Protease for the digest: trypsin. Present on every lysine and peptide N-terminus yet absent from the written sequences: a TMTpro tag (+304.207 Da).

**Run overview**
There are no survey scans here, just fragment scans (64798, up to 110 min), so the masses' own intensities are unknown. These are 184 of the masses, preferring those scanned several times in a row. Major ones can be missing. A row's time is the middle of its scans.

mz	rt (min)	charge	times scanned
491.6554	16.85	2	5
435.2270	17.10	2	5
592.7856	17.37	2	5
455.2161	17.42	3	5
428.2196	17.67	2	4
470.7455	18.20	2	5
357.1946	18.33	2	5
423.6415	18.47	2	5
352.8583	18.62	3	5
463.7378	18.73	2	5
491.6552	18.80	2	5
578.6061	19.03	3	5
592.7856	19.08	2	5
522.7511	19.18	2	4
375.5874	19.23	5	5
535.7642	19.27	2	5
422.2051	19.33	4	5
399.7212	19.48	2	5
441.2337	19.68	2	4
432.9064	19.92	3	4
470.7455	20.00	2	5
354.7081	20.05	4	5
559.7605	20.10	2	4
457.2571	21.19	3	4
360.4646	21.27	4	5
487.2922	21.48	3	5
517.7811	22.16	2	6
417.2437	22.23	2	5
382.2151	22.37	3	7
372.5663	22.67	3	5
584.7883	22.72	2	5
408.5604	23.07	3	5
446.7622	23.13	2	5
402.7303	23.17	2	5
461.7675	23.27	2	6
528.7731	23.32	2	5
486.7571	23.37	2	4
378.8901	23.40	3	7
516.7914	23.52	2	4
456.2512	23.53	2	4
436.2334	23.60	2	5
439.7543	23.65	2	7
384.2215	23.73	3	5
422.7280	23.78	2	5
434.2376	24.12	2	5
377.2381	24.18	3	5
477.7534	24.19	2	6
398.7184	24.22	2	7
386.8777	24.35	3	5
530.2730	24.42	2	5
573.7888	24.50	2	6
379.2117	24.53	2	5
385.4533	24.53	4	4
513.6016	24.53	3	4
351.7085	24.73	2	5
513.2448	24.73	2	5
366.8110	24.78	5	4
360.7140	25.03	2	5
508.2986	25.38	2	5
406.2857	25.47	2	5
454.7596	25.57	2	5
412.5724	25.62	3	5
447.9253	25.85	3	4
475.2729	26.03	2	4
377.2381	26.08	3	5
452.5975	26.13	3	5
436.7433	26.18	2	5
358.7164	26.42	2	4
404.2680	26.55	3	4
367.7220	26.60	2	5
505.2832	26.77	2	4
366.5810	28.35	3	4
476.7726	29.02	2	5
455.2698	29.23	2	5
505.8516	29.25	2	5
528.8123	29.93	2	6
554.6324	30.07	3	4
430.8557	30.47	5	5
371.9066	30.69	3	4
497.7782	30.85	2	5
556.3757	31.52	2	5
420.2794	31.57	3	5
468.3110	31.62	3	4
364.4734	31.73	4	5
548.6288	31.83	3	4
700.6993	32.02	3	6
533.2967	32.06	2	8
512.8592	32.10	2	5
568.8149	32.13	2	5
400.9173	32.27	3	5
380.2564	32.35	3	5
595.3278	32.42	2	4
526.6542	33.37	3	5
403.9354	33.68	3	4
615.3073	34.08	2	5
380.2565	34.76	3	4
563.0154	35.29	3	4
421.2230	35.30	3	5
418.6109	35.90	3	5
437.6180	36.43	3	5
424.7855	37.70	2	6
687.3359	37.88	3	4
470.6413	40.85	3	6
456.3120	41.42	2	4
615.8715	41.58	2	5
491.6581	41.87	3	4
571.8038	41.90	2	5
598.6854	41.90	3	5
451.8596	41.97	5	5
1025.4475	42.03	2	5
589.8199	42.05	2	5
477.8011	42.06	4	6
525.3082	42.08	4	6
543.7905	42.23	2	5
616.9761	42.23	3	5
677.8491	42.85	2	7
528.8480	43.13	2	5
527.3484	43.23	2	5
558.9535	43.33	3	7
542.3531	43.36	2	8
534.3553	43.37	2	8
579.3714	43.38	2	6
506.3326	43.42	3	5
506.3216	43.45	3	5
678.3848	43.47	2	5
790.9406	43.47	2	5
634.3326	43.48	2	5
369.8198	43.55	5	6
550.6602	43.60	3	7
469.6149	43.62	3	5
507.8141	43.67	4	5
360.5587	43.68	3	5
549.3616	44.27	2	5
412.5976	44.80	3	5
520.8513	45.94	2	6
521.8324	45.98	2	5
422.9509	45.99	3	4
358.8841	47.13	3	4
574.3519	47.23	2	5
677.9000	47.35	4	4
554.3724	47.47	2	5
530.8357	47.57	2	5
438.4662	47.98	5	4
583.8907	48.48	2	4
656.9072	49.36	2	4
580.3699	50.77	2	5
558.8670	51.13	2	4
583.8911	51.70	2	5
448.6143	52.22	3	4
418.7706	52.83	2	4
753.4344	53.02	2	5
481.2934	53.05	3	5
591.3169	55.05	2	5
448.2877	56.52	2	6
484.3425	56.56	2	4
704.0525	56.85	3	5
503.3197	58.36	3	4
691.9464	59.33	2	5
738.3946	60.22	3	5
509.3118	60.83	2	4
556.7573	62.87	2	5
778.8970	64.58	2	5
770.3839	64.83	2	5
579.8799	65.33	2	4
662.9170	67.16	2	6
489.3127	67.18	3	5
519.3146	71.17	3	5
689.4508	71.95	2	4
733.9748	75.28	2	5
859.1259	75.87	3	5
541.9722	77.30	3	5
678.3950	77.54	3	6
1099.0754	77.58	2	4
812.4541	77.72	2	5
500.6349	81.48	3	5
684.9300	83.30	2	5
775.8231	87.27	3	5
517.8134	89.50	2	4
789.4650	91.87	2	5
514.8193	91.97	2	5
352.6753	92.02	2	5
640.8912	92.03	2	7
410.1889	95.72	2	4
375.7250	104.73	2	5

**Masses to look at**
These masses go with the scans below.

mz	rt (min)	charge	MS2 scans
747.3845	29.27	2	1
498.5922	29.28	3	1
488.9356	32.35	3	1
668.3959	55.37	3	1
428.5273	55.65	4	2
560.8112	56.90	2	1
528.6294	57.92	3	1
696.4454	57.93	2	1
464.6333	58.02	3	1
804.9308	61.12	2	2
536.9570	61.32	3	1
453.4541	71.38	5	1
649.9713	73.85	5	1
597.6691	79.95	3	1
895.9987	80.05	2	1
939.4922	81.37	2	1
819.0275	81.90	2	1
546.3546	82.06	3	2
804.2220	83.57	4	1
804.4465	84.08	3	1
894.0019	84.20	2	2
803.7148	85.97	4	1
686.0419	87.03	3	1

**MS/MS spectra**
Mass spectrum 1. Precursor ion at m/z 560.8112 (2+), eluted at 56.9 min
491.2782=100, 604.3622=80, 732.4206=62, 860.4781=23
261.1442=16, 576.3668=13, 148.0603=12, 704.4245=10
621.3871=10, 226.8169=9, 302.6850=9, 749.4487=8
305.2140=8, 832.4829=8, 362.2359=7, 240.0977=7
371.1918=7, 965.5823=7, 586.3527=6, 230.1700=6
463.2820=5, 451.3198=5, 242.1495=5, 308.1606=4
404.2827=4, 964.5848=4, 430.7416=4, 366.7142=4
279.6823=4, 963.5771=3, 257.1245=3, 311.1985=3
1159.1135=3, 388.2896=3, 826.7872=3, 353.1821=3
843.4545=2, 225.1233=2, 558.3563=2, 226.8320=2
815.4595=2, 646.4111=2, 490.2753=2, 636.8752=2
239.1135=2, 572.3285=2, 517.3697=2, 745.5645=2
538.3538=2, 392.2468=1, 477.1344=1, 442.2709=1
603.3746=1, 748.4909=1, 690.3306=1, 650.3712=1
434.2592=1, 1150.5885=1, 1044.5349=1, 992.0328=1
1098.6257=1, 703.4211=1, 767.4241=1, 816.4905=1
Assignment: GELQQLE
Confidence: strong, 90%
Peak annotations:
- y1, 148.0603
- y2, 261.1442
- b1, 362.2359
- b2, 491.2782
- b3, 604.3622
- b4, 732.4206
- b5, 860.4781
- y3-H2O, 371.1918
- b3-H2O, 586.3527
- b5-NH3, 843.4545
- a2, 463.2820
- a3, 576.3668
- a4, 704.4245
- a5, 832.4829
- internal LQ, 242.1495
- internal QQ, 257.1245
- tag ion, 305.2140

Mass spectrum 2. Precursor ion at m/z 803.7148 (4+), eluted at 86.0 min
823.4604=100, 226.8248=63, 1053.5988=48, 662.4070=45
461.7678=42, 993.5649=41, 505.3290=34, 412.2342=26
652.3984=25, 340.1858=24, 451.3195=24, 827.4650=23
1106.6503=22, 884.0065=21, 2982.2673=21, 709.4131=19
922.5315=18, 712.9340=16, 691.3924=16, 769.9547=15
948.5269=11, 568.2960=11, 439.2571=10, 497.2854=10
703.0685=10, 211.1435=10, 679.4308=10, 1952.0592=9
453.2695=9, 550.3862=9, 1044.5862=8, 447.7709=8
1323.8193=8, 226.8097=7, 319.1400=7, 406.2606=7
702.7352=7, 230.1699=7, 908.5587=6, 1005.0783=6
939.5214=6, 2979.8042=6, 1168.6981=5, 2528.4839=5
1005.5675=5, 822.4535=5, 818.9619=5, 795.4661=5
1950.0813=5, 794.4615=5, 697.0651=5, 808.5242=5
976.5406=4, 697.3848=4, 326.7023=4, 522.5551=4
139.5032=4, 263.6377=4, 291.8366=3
Assignment: TVFGNVALPLELDNTPKDEVK
Confidence: very strong, 99%
Peak annotations:
- y1, 451.3195
- y2, 550.3862
- y3, 679.4308
- y4, 794.4615
- y6, 1323.8193
- y6++, 662.4070
- y7++, 712.9340
- y8++, 769.9547
- y9++, 827.4650
- y10++, 884.0065
- y11++, 948.5269
- y12++, 1005.0783
- y13++, 1053.5988
- y13+++, 702.7352
- b1, 406.2606
- b2, 505.3290
- b3, 652.3984
- b4, 709.4131
- b5, 823.4604
- b6, 922.5315
- b7, 993.5649
- b8, 1106.6503
- y9-NH3++, 818.9619
- y11-H2O++, 939.5214
- y13-H2O++, 1044.5862
- b7-NH3, 976.5406
- a5, 795.4661
- internal LP, 211.1435
- internal FGN, 319.1400
- internal PLE, 340.1858
- internal LPLE, 453.2695
- internal PLELD, 568.2960
- y13+++ 13C, 703.0685

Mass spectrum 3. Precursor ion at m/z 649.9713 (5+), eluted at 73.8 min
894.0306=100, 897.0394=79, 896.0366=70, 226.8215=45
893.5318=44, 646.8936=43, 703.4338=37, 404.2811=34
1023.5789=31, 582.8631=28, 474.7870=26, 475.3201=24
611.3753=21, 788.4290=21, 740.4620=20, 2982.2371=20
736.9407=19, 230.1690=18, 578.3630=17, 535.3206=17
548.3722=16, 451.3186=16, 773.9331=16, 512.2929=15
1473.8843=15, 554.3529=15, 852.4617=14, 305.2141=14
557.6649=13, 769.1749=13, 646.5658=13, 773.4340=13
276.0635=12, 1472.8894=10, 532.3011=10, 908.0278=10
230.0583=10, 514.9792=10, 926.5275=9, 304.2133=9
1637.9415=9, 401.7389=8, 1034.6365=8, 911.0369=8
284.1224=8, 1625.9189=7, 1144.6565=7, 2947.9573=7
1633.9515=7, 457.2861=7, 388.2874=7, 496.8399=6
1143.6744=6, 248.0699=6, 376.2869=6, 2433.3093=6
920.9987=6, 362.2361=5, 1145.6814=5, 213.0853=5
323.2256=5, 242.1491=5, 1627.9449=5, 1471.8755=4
Assignment: KAAIDNAIHQAQELAN[+0.9840]GFHRK
Confidence: strong, 95%
Peak annotations:
- y1, 451.3186
- y2++, 304.2133
- y5++, 474.7870
- y6++, 532.3011
- y11++, 788.4290
- y12++, 852.4617
- b4++, 496.8399
- b5++, 554.3529
- b6++, 611.3753
- b7++, 646.8936
- b8++, 703.4338
- b9+++, 514.9792
- b10+++, 557.6649
- b12-H2O++, 926.5275
- prec-NH3^5, 646.5658
- tag ion, 305.2141

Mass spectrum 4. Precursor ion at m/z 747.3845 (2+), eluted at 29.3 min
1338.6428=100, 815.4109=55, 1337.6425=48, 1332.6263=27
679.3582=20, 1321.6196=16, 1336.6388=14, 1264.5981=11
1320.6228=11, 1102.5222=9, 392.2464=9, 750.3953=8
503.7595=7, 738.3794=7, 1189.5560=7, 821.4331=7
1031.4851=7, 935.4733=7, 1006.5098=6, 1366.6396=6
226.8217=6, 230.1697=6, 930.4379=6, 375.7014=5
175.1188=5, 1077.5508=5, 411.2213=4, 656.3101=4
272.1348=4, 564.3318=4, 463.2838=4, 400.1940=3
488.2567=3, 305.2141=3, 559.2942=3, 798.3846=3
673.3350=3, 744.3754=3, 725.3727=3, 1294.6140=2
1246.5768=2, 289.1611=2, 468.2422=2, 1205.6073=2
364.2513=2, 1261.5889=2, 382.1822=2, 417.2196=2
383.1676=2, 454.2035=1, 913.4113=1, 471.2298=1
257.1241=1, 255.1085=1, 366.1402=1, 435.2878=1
Assignment: SATDAANAAQNR
Confidence: very strong, 99%
Peak annotations:
- y1, 175.1188
- y2, 289.1611
- y3, 417.2196
- y4, 488.2567
- y5, 559.2942
- y6, 673.3350
- y7, 744.3754
- y8, 815.4109
- y9, 930.4379
- y10, 1031.4851
- y11, 1102.5222
- b1, 392.2464
- b2, 463.2838
- b3, 564.3318
- b4, 679.3582
- b5, 750.3953
- b6, 821.4331
- b7, 935.4733
- b8, 1006.5098
- b9, 1077.5508
- b10, 1205.6073
- y2-NH3, 272.1348
- y3-NH3, 400.1940
- y4-NH3, 471.2298
- y6-NH3, 656.3101
- y8-NH3, 798.3846
- y9-NH3, 913.4113
- a1, 364.2513
- a2, 435.2878
- prec-H2O++, 738.3794
- internal AAN, 257.1241
- tag ion, 305.2141

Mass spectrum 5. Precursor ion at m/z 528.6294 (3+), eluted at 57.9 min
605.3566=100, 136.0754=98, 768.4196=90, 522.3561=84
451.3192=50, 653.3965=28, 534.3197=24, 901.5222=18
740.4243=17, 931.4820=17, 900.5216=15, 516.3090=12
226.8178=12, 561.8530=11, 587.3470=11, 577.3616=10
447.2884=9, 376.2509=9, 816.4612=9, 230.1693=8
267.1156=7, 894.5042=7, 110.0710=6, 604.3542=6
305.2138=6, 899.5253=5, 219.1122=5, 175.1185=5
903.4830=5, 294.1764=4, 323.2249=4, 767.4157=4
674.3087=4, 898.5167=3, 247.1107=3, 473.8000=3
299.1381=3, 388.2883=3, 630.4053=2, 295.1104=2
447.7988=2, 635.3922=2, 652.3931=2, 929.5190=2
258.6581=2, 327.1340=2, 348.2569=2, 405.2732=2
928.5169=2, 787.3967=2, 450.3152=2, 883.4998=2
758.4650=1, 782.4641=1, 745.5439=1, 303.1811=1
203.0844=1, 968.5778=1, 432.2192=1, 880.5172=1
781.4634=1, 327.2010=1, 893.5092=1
Assignment: AASAYYMAK
Confidence: very strong, 99%
Peak annotations:
- y1, 451.3192
- y2, 522.3561
- y3, 653.3965
- y3++, 327.2010
- y4, 816.4612
- b1, 376.2509
- b2, 447.2884
- b3, 534.3197
- b4, 605.3566
- b5, 768.4196
- b6, 931.4820
- b3-H2O, 516.3090
- b4-H2O, 587.3470
- a1, 348.2569
- a4, 577.3616
- a5, 740.4243
- a6, 903.4830
- internal MA, 203.0844
- internal YM-CO, 267.1156
- internal YM, 295.1104
- internal YY-CO, 299.1381
- internal YY, 327.1340
- imm. Y, 136.0754
- tag ion, 305.2138

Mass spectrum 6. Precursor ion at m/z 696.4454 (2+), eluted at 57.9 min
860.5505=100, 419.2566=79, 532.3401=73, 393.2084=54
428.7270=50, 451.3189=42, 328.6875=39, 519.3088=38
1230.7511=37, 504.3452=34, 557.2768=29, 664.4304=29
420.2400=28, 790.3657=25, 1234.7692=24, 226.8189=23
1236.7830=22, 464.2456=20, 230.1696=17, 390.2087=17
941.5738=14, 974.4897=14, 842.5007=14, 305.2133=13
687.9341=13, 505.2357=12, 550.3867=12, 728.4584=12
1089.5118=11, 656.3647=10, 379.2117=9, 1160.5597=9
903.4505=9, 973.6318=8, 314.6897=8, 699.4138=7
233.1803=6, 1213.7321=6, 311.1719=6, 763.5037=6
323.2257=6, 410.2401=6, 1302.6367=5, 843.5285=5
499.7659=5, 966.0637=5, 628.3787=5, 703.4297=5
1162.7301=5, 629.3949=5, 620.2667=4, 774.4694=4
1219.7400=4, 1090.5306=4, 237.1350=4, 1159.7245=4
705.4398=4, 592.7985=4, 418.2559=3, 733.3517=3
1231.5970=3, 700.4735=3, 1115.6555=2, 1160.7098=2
Assignment: NIPVNVK
Confidence: very strong, 99%
Peak annotations:
- y1, 451.3189
- y2, 550.3867
- y3, 664.4304
- y4, 763.5037
- y5, 860.5505
- y6, 973.6318
- b1, 419.2566
- b2, 532.3401
- b3, 629.3949
- b4, 728.4584
- b5, 842.5007
- b6, 941.5738
- y5-NH3, 843.5285
- a2, 504.3452
- prec-NH3++, 687.9341
- internal PVN, 311.1719
- internal PVNV, 410.2401
- tag ion, 305.2133
Likely also present: DVHEAAADALGLDDSQR (3+), giving y3 390.2087, y4 505.2357, b2 519.3088, y5 620.2667, b3 656.3647, y7 790.3657, y8 903.4505, y9 974.4897, y10 1089.5118

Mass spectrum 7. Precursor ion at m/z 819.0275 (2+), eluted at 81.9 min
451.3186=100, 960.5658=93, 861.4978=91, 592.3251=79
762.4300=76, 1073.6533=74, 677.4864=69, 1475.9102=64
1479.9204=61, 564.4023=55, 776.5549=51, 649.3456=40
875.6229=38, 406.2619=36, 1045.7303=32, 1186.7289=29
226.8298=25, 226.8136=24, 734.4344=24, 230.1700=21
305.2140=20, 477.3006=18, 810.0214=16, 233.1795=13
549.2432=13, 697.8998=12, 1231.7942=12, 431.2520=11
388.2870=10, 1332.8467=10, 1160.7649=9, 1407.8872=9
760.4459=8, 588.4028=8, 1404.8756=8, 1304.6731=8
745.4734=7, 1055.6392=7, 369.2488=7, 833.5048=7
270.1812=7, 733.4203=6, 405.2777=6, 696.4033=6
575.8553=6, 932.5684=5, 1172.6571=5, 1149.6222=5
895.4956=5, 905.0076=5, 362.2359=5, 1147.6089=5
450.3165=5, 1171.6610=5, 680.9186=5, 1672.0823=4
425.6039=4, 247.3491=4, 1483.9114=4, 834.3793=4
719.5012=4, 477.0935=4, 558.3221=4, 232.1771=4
Assignment: TAN[+0.9840]GIVVLIK
Confidence: very strong, 99%
Peak annotations:
- y1, 451.3186
- y2, 564.4023
- y3, 677.4864
- y4, 776.5549
- y5, 875.6229
- y7, 1045.7303
- y8, 1160.7649
- y9, 1231.7942
- b1, 406.2619
- b2, 477.3006
- b3, 592.3251
- b4, 649.3456
- b5, 762.4300
- b6, 861.4978
- b7, 960.5658
- b8, 1073.6533
- b9, 1186.7289
- b8-H2O, 1055.6392
- a5, 734.4344
- a6, 833.5048
- a7, 932.5684
- prec-H2O++, 810.0214
- internal GIV, 270.1812
- internal GIVV, 369.2488
- tag ion, 305.2140

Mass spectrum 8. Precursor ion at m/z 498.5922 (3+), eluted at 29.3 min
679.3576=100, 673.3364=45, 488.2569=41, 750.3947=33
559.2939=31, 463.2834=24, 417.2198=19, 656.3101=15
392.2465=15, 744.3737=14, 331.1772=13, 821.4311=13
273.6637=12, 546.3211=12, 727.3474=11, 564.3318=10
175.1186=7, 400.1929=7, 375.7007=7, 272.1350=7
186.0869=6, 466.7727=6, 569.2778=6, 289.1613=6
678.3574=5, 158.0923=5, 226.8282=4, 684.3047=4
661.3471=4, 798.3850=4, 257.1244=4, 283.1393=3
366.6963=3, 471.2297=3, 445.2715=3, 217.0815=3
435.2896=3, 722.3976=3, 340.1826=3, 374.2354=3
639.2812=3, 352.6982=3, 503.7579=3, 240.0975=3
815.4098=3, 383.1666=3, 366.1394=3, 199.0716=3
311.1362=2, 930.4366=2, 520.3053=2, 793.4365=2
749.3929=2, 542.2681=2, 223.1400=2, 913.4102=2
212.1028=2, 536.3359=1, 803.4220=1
The same neutral mass as scan 4, in a different charge state and at about the same time. Recurring here: scan 4's y2, y3, y4, y5, y6, y7, y8 and y9.
Assignment: SATDAANAAQNR
Confidence: very strong, 99%
Peak annotations:
- y1, 175.1186
- y2, 289.1613
- y3, 417.2198
- y4, 488.2569
- y5, 559.2939
- y6, 673.3364
- y7, 744.3737
- y8, 815.4098
- y9, 930.4366
- b1, 392.2465
- b2, 463.2834
- b3, 564.3318
- b4, 679.3576
- b5, 750.3947
- b6, 821.4311
- y1-NH3, 158.0923
- y2-NH3, 272.1350
- y3-NH3, 400.1929
- y4-NH3, 471.2297
- y5-NH3, 542.2681
- y6-NH3, 656.3101
- y7-NH3, 727.3474
- y8-NH3, 798.3850
- y9-NH3, 913.4102
- b2-H2O, 445.2715
- b3-H2O, 546.3211
- b4-H2O, 661.3471
- b6-H2O, 803.4220
- a2, 435.2896
- a3, 536.3359
- a5, 722.3976
- a6, 793.4365
- internal AN, 186.0869
- internal TD-H2O, 199.0716
- internal TD, 217.0815
- internal AAN, 257.1244

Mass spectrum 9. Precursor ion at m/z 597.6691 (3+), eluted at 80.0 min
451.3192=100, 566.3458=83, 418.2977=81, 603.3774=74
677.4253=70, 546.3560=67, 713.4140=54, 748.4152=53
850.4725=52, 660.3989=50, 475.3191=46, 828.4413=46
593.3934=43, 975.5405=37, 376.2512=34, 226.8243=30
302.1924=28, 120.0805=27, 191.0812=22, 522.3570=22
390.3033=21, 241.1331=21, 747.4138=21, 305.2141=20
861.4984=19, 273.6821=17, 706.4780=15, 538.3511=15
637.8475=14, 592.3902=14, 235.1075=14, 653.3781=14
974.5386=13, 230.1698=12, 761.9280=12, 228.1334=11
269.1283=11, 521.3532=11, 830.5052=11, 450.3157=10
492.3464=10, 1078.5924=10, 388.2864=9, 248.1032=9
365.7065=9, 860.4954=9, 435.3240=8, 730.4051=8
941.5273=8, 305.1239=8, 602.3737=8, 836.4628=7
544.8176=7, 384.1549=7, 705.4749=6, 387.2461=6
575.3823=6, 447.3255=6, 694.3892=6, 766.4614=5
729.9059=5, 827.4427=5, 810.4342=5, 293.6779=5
Assignment: IQGGW[+3.9949]LDFDK
Confidence: strong, 90%
Peak annotations:
- y1, 451.3192
- y2, 566.3458
- y3, 713.4140
- y4, 828.4413
- y5, 941.5273
- b1, 418.2977
- b2, 546.3560
- b3, 603.3774
- b4, 660.3989
- b5, 850.4725
- b7, 1078.5924
- y4-H2O, 810.4342
- a1, 390.3033
- a3, 575.3823
- internal GW[+3.9949], 248.1032
- internal GGW[+3.9949], 305.1239
- imm. F, 120.0805
- tag ion, 305.2141

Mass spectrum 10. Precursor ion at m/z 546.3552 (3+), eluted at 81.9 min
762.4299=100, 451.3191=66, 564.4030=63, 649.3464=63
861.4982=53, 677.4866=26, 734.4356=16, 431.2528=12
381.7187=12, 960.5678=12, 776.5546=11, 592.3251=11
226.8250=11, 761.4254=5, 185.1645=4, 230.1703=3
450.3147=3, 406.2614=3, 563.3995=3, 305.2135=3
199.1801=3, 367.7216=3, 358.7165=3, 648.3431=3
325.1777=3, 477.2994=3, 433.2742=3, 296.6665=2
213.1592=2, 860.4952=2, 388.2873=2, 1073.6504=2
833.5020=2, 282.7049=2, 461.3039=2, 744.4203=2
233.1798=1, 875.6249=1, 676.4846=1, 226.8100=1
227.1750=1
Same neutral mass as scan 7, at another charge and at about the same time. Recurring here: that scan's b6, b7, b8, y1, y2, y3, y4 and y5.
Assignment: TAN[+0.9840]GIVVLIK
Confidence: very strong, 99%
Peak annotations:
- y1, 451.3191
- y2, 564.4030
- y2++, 282.7049
- y3, 677.4866
- y4, 776.5546
- y5, 875.6249
- b1, 406.2614
- b2, 477.2994
- b3, 592.3251
- b4, 649.3464
- b5, 762.4299
- b6, 861.4982
- b7, 960.5678
- b8, 1073.6504
- b5-H2O, 744.4203
- a5, 734.4356
- a6, 833.5020
- internal IV-CO, 185.1645
- internal LI-CO, 199.1801
- internal IV, 213.1592
- internal LI, 227.1750
- tag ion, 305.2135

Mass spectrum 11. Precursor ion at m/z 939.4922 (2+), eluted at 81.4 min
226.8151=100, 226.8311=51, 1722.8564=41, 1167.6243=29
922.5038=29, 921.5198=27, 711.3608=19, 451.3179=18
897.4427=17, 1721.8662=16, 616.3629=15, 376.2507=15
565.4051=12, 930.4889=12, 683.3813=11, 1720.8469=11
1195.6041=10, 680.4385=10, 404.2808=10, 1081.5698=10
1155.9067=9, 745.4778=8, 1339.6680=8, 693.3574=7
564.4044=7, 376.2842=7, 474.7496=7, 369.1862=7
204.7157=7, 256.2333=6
Assignment: AYGDWLANPLSPGGR
Confidence: strong, 90%
Peak annotations:
- y7, 683.3813
- y11, 1167.6243
- y13, 1339.6680
- b1, 376.2507
- b4, 711.3608
- b5, 897.4427
- b7, 1081.5698
- b8, 1195.6041
- y4-NH3, 369.1862
- b4-H2O, 693.3574
- prec-H2O++, 930.4889

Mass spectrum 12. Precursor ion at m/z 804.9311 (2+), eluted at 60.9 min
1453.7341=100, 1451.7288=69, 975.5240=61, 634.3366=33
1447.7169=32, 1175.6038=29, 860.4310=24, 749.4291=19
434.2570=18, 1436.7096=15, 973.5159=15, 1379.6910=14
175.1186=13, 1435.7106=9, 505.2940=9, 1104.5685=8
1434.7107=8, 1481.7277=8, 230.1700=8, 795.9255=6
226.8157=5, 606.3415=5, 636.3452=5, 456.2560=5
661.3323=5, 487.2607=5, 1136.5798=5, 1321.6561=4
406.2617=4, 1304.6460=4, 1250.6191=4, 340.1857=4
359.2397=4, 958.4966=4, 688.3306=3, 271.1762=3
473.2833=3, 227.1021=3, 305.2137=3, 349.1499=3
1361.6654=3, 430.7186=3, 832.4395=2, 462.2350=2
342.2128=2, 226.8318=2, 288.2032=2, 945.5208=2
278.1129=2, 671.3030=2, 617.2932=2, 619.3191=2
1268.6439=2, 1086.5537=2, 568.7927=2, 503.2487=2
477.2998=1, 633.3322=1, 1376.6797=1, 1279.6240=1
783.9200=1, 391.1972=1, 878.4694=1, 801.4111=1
Assignment: EAEPEIYNAIR
Confidence: very strong, 99%
Peak annotations:
- y1, 175.1186
- y2, 288.2032
- y3, 359.2397
- y4, 473.2833
- y5, 636.3452
- y6, 749.4291
- y7, 878.4694
- y8, 975.5240
- y9, 1104.5685
- y10, 1175.6038
- b1, 434.2570
- b2, 505.2940
- b3, 634.3366
- b5, 860.4310
- b6, 973.5159
- b7, 1136.5798
- b8, 1250.6191
- b9, 1321.6561
- y2-NH3, 271.1762
- y3-NH3, 342.2128
- y4-NH3, 456.2560
- y5-NH3, 619.3191
- y8-NH3, 958.4966
- y9-H2O, 1086.5537
- a1, 406.2617
- a2, 477.2998
- a3, 606.3415
- a5, 832.4395
- a6, 945.5208
- prec-H2O++, 795.9255
- internal EP, 227.1021
- internal YN, 278.1129
- internal PEI, 340.1857
- internal YNA, 349.1499
- internal IYN, 391.1972
- internal IYNA, 462.2350
- internal PEIY, 503.2487
- internal PEIYN, 617.2932
- internal PEIYNA, 688.3306
- tag ion, 305.2137

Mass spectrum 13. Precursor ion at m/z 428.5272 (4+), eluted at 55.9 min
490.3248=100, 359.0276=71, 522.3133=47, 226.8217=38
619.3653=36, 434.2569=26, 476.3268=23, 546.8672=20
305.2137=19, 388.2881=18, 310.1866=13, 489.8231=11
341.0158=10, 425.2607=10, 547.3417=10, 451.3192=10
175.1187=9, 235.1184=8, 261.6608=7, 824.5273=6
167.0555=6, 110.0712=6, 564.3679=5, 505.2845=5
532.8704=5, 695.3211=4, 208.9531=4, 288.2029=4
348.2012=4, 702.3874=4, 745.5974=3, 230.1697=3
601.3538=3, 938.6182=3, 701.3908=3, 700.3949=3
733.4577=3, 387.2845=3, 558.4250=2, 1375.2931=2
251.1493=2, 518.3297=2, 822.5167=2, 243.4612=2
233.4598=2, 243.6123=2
Assignment: ELKLPPHIR
Confidence: very strong, 99%
Peak annotations:
- y1, 175.1187
- y2, 288.2029
- y3, 425.2607
- y4, 522.3133
- y4++, 261.6608
- y5, 619.3653
- y5++, 310.1866
- b1, 434.2569
- b2, 547.3417
- b3++, 490.3248
- b4++, 546.8672
- y4-NH3, 505.2845
- internal PH, 235.1184
- internal HI, 251.1493
- internal PHI, 348.2012
- imm. H, 110.0712
- tag ion, 305.2137

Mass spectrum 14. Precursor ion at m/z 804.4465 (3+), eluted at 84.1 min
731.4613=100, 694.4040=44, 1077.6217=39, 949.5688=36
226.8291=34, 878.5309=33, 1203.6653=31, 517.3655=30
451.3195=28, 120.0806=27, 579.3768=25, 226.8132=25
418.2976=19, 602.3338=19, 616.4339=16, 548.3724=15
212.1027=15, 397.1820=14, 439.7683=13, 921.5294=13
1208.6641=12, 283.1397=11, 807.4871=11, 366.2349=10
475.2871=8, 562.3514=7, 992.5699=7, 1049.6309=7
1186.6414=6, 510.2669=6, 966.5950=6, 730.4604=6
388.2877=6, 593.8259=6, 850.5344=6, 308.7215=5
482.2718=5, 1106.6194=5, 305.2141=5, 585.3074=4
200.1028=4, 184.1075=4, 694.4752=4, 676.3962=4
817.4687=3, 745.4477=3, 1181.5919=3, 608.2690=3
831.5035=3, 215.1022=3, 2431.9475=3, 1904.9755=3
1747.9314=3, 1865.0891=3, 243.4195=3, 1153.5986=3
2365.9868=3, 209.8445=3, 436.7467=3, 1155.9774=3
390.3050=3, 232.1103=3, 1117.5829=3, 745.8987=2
Assignment: LVVDFAQMPNANIDQK
Confidence: very strong, 99%
Peak annotations:
- y1, 451.3195
- y2, 579.3768
- y3, 694.4040
- y4, 807.4871
- y5, 921.5294
- y6, 992.5699
- y7, 1106.6194
- y8, 1203.6653
- y8++, 602.3338
- b1, 418.2976
- b2, 517.3655
- b3, 616.4339
- b4, 731.4613
- b5, 878.5309
- b6, 949.5688
- b7, 1077.6217
- b8, 1208.6641
- y2-NH3, 562.3514
- y3-H2O, 676.3962
- y8-NH3, 1186.6414
- y8-NH3++, 593.8259
- a1, 390.3050
- a5, 850.5344
- a7, 1049.6309
- internal PN-CO, 184.1075
- internal AQ, 200.1028
- internal PN, 212.1027
- internal VD, 215.1022
- internal PNA, 283.1397
- internal PNAN, 397.1820
- internal PNANI, 510.2669
- imm. F, 120.0806
- tag ion, 305.2141

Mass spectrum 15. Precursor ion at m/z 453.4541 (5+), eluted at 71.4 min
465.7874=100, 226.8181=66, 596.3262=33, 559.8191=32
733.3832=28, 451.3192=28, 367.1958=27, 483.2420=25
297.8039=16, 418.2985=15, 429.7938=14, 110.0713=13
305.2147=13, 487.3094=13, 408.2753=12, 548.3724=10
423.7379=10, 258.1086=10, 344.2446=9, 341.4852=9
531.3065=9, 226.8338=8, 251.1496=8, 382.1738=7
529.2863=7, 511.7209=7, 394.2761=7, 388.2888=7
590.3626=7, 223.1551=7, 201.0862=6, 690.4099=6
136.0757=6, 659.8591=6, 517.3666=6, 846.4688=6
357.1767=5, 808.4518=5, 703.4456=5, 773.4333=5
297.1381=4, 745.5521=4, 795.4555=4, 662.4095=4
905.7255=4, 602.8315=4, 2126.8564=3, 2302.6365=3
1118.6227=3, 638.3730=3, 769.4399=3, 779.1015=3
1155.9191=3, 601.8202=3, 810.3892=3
Assignment: RILQDMGAEVIHLGHNR
Confidence: very strong, 99%
Peak annotations:
- y4, 483.2420
- y5, 596.3262
- y6, 733.3832
- y6++, 367.1958
- y7, 846.4688
- y7++, 423.7379
- y11++, 601.8202
- b3++, 344.2446
- b4++, 408.2753
- b5++, 465.7874
- b6++, 531.3065
- b7, 1118.6227
- b7++, 559.8191
- b9++, 659.8591
- internal AE, 201.0862
- internal IH-CO, 223.1551
- internal IH, 251.1496
- internal GAE, 258.1086
- internal LQD, 357.1767
- imm. H, 110.0713
- tag ion, 305.2147

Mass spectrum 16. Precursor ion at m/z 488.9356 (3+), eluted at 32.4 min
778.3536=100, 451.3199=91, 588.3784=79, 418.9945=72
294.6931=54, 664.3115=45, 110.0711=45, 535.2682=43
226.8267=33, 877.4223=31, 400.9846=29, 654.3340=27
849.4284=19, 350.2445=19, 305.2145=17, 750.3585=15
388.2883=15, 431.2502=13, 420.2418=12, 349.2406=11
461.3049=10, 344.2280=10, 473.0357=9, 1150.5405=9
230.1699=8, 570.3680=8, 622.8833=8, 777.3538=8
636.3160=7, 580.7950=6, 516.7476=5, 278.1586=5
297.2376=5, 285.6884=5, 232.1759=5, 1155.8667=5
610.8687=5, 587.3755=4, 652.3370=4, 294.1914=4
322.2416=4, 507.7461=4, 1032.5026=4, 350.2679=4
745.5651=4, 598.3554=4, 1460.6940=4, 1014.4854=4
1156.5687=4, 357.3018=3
Assignment: DDENVHK
Confidence: very strong, 99%
Peak annotations:
- y1, 451.3199
- y2, 588.3784
- y2++, 294.6931
- y3++, 344.2280
- b1, 420.2418
- b2, 535.2682
- b3, 664.3115
- b4, 778.3536
- b5, 877.4223
- b6, 1014.4854
- b6++, 507.7461
- y2-H2O, 570.3680
- a3, 636.3160
- a4, 750.3585
- a5, 849.4284
- imm. H, 110.0711
- tag ion, 305.2145

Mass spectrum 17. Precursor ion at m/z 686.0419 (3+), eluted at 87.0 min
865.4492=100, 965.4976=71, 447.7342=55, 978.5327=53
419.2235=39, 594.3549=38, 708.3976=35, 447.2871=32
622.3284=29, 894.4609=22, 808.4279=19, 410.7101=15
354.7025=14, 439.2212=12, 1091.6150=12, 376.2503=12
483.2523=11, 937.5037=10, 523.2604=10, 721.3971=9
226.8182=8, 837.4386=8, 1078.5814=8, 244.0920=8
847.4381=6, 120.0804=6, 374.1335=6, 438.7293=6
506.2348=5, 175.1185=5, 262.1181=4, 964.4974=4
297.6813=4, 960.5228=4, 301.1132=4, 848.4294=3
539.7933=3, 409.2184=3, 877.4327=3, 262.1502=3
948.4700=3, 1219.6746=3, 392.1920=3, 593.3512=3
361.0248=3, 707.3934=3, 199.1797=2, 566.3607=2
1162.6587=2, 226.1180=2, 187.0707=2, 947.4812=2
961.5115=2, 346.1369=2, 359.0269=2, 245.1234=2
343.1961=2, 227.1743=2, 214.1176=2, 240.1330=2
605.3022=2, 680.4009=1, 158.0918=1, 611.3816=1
Assignment: AAFNEGAILGSVVNFSR
Confidence: very strong, 99%
Peak annotations:
- y1, 175.1185
- y2, 262.1502
- y3, 409.2184
- y4, 523.2604
- y5, 622.3284
- y6, 721.3971
- y7, 808.4279
- y8, 865.4492
- y9, 978.5327
- y10, 1091.6150
- y11, 1162.6587
- y12, 1219.6746
- b1, 376.2503
- b2, 447.2871
- b3, 594.3549
- b4, 708.3976
- b5, 837.4386
- b6, 894.4609
- b7, 965.4976
- b8, 1078.5814
- y1-NH3, 158.0918
- y2-NH3, 245.1234
- y3-NH3, 392.1920
- y4-NH3, 506.2348
- y5-NH3, 605.3022
- y8-H2O, 847.4381
- y8-NH3, 848.4294
- y9-H2O, 960.5228
- y9-NH3, 961.5115
- b6-NH3, 877.4327
- b7-H2O, 947.4812
- b7-NH3, 948.4700
- a3, 566.3607
- a4, 680.4009
- a7, 937.5037
- internal EG, 187.0707
- internal IL-CO, 199.1797
- internal VN, 214.1176
- internal IL, 227.1743
- internal NE, 244.0920
- internal FN, 262.1181
- internal NEG, 301.1132
- internal GSVV, 343.1961
- imm. F, 120.0804

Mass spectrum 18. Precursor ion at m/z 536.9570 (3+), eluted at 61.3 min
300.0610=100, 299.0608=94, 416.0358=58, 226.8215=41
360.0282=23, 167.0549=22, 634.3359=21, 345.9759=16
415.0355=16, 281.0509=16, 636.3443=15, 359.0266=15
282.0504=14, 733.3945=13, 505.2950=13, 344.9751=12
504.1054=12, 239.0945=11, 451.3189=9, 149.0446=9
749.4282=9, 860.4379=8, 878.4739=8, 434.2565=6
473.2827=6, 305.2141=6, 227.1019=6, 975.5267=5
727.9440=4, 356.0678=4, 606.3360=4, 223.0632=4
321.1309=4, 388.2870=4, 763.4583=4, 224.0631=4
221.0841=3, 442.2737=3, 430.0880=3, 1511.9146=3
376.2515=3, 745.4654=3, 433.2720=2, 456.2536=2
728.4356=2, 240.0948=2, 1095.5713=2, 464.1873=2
The same neutral mass as scan 12, at another charge and at about the same time. Shared peaks include scan 12's b2, b3, b5, y4, y5, y6, y7 and y8.
Assignment: EAEPEIYNAIR
Confidence: very strong, 99%
Peak annotations:
- y4, 473.2827
- y5, 636.3443
- y6, 749.4282
- y7, 878.4739
- y8, 975.5267
- b1, 434.2565
- b2, 505.2950
- b3, 634.3359
- b5, 860.4379
- y4-NH3, 456.2536
- a3, 606.3360
- tag ion, 305.2141

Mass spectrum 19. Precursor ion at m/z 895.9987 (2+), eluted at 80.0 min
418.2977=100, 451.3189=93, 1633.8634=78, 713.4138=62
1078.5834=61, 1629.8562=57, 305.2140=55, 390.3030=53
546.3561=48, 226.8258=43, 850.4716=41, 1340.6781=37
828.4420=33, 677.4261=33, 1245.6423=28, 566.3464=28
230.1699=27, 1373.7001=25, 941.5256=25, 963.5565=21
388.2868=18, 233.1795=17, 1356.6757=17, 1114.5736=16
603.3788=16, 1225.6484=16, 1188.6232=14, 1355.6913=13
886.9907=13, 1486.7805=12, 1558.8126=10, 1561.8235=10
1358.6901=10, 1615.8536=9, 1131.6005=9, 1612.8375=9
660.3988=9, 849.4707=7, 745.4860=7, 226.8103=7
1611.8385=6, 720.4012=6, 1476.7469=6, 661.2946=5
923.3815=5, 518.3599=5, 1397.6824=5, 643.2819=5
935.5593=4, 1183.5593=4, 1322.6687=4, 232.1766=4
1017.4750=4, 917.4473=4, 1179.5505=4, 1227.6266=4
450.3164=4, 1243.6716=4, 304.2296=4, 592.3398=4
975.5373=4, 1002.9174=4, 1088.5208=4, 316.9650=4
Same neutral mass as scan 9, in a different charge state and at about the same time. Recurring here: that scan's b4, b5, b7, y1, y2, y3, y4 and y5.
Assignment: IQGGW[+3.9949]LDFDK
Confidence: strong, 90%
Peak annotations:
- y1, 451.3189
- y2, 566.3464
- y3, 713.4138
- y4, 828.4420
- y5, 941.5256
- y6, 1131.6005
- y7, 1188.6232
- y8, 1245.6423
- y9, 1373.7001
- b1, 418.2977
- b2, 546.3561
- b3, 603.3788
- b4, 660.3988
- b5, 850.4716
- b6, 963.5565
- b7, 1078.5834
- b8, 1225.6484
- b9, 1340.6781
- y6-NH3, 1114.5736
- y8-H2O, 1227.6266
- y9-H2O, 1355.6913
- y9-NH3, 1356.6757
- b9-H2O, 1322.6687
- a1, 390.3030
- a2, 518.3599
- a6, 935.5593
- prec-H2O++, 886.9907
- tag ion, 305.2140

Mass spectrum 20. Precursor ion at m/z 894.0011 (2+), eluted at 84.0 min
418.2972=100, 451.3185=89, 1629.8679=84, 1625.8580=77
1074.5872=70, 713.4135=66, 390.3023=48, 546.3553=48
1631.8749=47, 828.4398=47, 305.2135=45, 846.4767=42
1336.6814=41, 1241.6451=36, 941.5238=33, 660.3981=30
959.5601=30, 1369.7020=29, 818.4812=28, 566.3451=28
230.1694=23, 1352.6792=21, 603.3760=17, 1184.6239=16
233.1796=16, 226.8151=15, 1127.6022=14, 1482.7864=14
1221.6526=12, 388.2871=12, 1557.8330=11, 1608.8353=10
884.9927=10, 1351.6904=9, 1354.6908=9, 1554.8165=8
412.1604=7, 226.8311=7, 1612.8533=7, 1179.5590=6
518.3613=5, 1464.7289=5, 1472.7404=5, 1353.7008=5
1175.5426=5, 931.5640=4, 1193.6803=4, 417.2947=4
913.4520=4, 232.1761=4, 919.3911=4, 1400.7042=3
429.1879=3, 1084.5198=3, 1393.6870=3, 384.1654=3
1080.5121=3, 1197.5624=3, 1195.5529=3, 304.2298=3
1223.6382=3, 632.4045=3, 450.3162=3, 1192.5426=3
Compared with scan 19, this peptide measures about 4.00 Da lighter. Recurring here: that scan's b2, b3, b4, y1, y2, y3, y4 and y5. Shifted by that mass: scan 19's b5 to 846.4767, b6 to 959.5601, b7 to 1074.5872, b8 to 1221.6526, b9 to 1336.6814.
Assignment: IQGGWLDFDK
Confidence: very strong, 99%
Peak annotations:
- y1, 451.3185
- y2, 566.3451
- y3, 713.4135
- y4, 828.4398
- y5, 941.5238
- y6, 1127.6022
- y7, 1184.6239
- y8, 1241.6451
- y9, 1369.7020
- b1, 418.2972
- b2, 546.3553
- b3, 603.3760
- b4, 660.3981
- b5, 846.4767
- b6, 959.5601
- b7, 1074.5872
- b8, 1221.6526
- b9, 1336.6814
- y8-H2O, 1223.6382
- y9-H2O, 1351.6904
- y9-NH3, 1352.6792
- a1, 390.3023
- a2, 518.3613
- a4, 632.4045
- a5, 818.4812
- a6, 931.5640
- prec-H2O++, 884.9927
- internal QGGW, 429.1879
- tag ion, 305.2135

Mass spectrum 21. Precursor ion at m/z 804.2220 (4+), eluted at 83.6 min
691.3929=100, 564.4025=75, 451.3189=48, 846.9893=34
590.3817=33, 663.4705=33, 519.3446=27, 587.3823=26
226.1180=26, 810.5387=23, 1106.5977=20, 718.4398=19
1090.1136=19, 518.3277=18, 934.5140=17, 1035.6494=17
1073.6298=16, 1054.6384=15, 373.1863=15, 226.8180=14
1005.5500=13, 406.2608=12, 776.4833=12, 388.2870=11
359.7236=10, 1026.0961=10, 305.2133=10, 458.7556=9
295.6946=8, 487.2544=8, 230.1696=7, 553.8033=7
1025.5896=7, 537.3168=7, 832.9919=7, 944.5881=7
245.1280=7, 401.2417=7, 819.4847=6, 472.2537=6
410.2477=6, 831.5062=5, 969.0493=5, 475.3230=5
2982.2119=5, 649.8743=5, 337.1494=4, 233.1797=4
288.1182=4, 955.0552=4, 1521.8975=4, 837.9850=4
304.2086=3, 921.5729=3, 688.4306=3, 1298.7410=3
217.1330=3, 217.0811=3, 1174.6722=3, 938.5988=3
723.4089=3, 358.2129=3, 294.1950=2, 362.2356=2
Assignment: TIAQTDATPGKPFIEPQFVLK
Confidence: very strong, 99%
Peak annotations:
- y1, 451.3189
- y2, 564.4025
- y3, 663.4705
- y4, 810.5387
- y5, 938.5988
- y6, 1035.6494
- y6++, 518.3277
- y10, 1521.8975
- y13++, 1054.6384
- b1, 406.2608
- b2, 519.3446
- b3, 590.3817
- b4, 718.4398
- b5, 819.4847
- b6, 934.5140
- b7, 1005.5500
- b8, 1106.5977
- b11++, 846.9893
- b13++, 969.0493
- b14++, 1025.5896
- b15++, 1090.1136
- y5-NH3, 921.5729
- b11-H2O++, 837.9850
- internal TD, 217.0811
- internal PF-CO, 217.1330
- internal PQ, 226.1180
- internal PF, 245.1280
- internal TDA, 288.1182
- internal PFI, 358.2129
- internal PQF, 373.1863
- internal PQFV, 472.2537
- internal PFIE, 487.2544
- internal PGK, 587.3823
- internal TPGK, 688.4306
- internal PGKPF, 831.5062
- internal PGKPFI, 944.5881
- tag ion, 305.2133
- b14++ 13C, 1026.0961

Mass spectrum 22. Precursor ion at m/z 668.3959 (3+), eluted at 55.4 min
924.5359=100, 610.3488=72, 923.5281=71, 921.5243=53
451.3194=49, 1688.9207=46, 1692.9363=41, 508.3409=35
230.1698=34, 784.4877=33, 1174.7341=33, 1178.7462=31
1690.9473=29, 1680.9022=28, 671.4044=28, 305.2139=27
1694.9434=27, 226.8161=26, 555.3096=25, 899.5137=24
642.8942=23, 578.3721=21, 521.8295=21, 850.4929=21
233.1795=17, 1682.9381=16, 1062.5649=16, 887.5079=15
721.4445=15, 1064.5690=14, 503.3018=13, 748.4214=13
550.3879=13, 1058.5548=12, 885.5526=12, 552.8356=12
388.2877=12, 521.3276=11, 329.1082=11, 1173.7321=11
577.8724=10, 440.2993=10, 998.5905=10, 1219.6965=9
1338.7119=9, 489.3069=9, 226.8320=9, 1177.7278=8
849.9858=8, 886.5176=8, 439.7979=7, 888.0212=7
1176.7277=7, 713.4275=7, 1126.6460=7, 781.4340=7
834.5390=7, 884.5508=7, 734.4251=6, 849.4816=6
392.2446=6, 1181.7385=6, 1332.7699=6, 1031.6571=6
Assignment: D[-18.0106]GNKVDLYGK
Confidence: strong, 85%
Peak annotations:
- y1, 451.3194
- y2, 508.3409
- y3, 671.4044
- y4, 784.4877
- y5, 899.5137
- y6, 998.5905
- b4++, 503.3018
- b5++, 552.8356
- b6, 1219.6965
- b6++, 610.3488
- b7, 1332.7699
- b8++, 748.4214
- tag ion, 305.2139

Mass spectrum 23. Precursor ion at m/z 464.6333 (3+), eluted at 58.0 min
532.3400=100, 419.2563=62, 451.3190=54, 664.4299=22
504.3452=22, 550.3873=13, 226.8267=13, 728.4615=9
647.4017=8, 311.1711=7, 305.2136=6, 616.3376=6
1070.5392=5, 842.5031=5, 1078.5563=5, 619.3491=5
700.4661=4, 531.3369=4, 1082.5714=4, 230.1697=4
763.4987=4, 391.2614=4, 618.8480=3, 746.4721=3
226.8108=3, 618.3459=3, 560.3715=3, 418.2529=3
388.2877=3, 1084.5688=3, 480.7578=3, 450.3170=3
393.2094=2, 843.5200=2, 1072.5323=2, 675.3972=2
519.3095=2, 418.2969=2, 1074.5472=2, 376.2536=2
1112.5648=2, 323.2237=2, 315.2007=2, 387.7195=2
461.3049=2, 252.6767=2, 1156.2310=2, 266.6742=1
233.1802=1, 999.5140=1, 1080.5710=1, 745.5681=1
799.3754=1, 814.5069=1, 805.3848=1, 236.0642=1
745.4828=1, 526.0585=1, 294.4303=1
Same neutral mass as scan 6, at another charge and at about the same time. The peaks in common include scan 6's b1, b2, b4, b5, y1, y2, y3 and y4.
Assignment: NIPVNVK
Confidence: very strong, 99%
Peak annotations:
- y1, 451.3190
- y2, 550.3873
- y3, 664.4299
- y4, 763.4987
- b1, 419.2563
- b2, 532.3400
- b4, 728.4615
- b5, 842.5031
- y3-NH3, 647.4017
- y4-H2O, 745.4828
- y4-NH3, 746.4721
- y5-NH3, 843.5200
- a1, 391.2614
- a2, 504.3452
- a4, 700.4661
- a5, 814.5069
- internal PVN, 311.1711
- tag ion, 305.2136

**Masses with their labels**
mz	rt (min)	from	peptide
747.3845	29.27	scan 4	SATDAANAAQNR
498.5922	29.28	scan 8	SATDAANAAQNR
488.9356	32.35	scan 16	DDENVHK
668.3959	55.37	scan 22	D[-18.0106]GNKVDLYGK
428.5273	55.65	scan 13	ELKLPPHIR
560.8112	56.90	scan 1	GELQQLE
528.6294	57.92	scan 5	AASAYYMAK
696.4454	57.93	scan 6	NIPVNVK
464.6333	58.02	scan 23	NIPVNVK
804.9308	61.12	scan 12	EAEPEIYNAIR
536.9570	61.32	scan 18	EAEPEIYNAIR
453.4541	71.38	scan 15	RILQDMGAEVIHLGHNR
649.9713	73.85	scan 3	KAAIDNAIHQAQELAN[+0.9840]GFHRK
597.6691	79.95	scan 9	IQGGW[+3.9949]LDFDK
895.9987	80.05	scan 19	IQGGW[+3.9949]LDFDK
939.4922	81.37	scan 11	AYGDWLANPLSPGGR
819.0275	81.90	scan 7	TAN[+0.9840]GIVVLIK
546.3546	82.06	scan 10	TAN[+0.9840]GIVVLIK
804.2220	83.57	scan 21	TIAQTDATPGKPFIEPQFVLK
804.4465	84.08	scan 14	LVVDFAQMPNANIDQK
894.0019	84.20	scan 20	IQGGWLDFDK
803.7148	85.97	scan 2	TVFGNVALPLELDNTPKDEVK
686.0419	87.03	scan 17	AAFNEGAILGSVVNFSR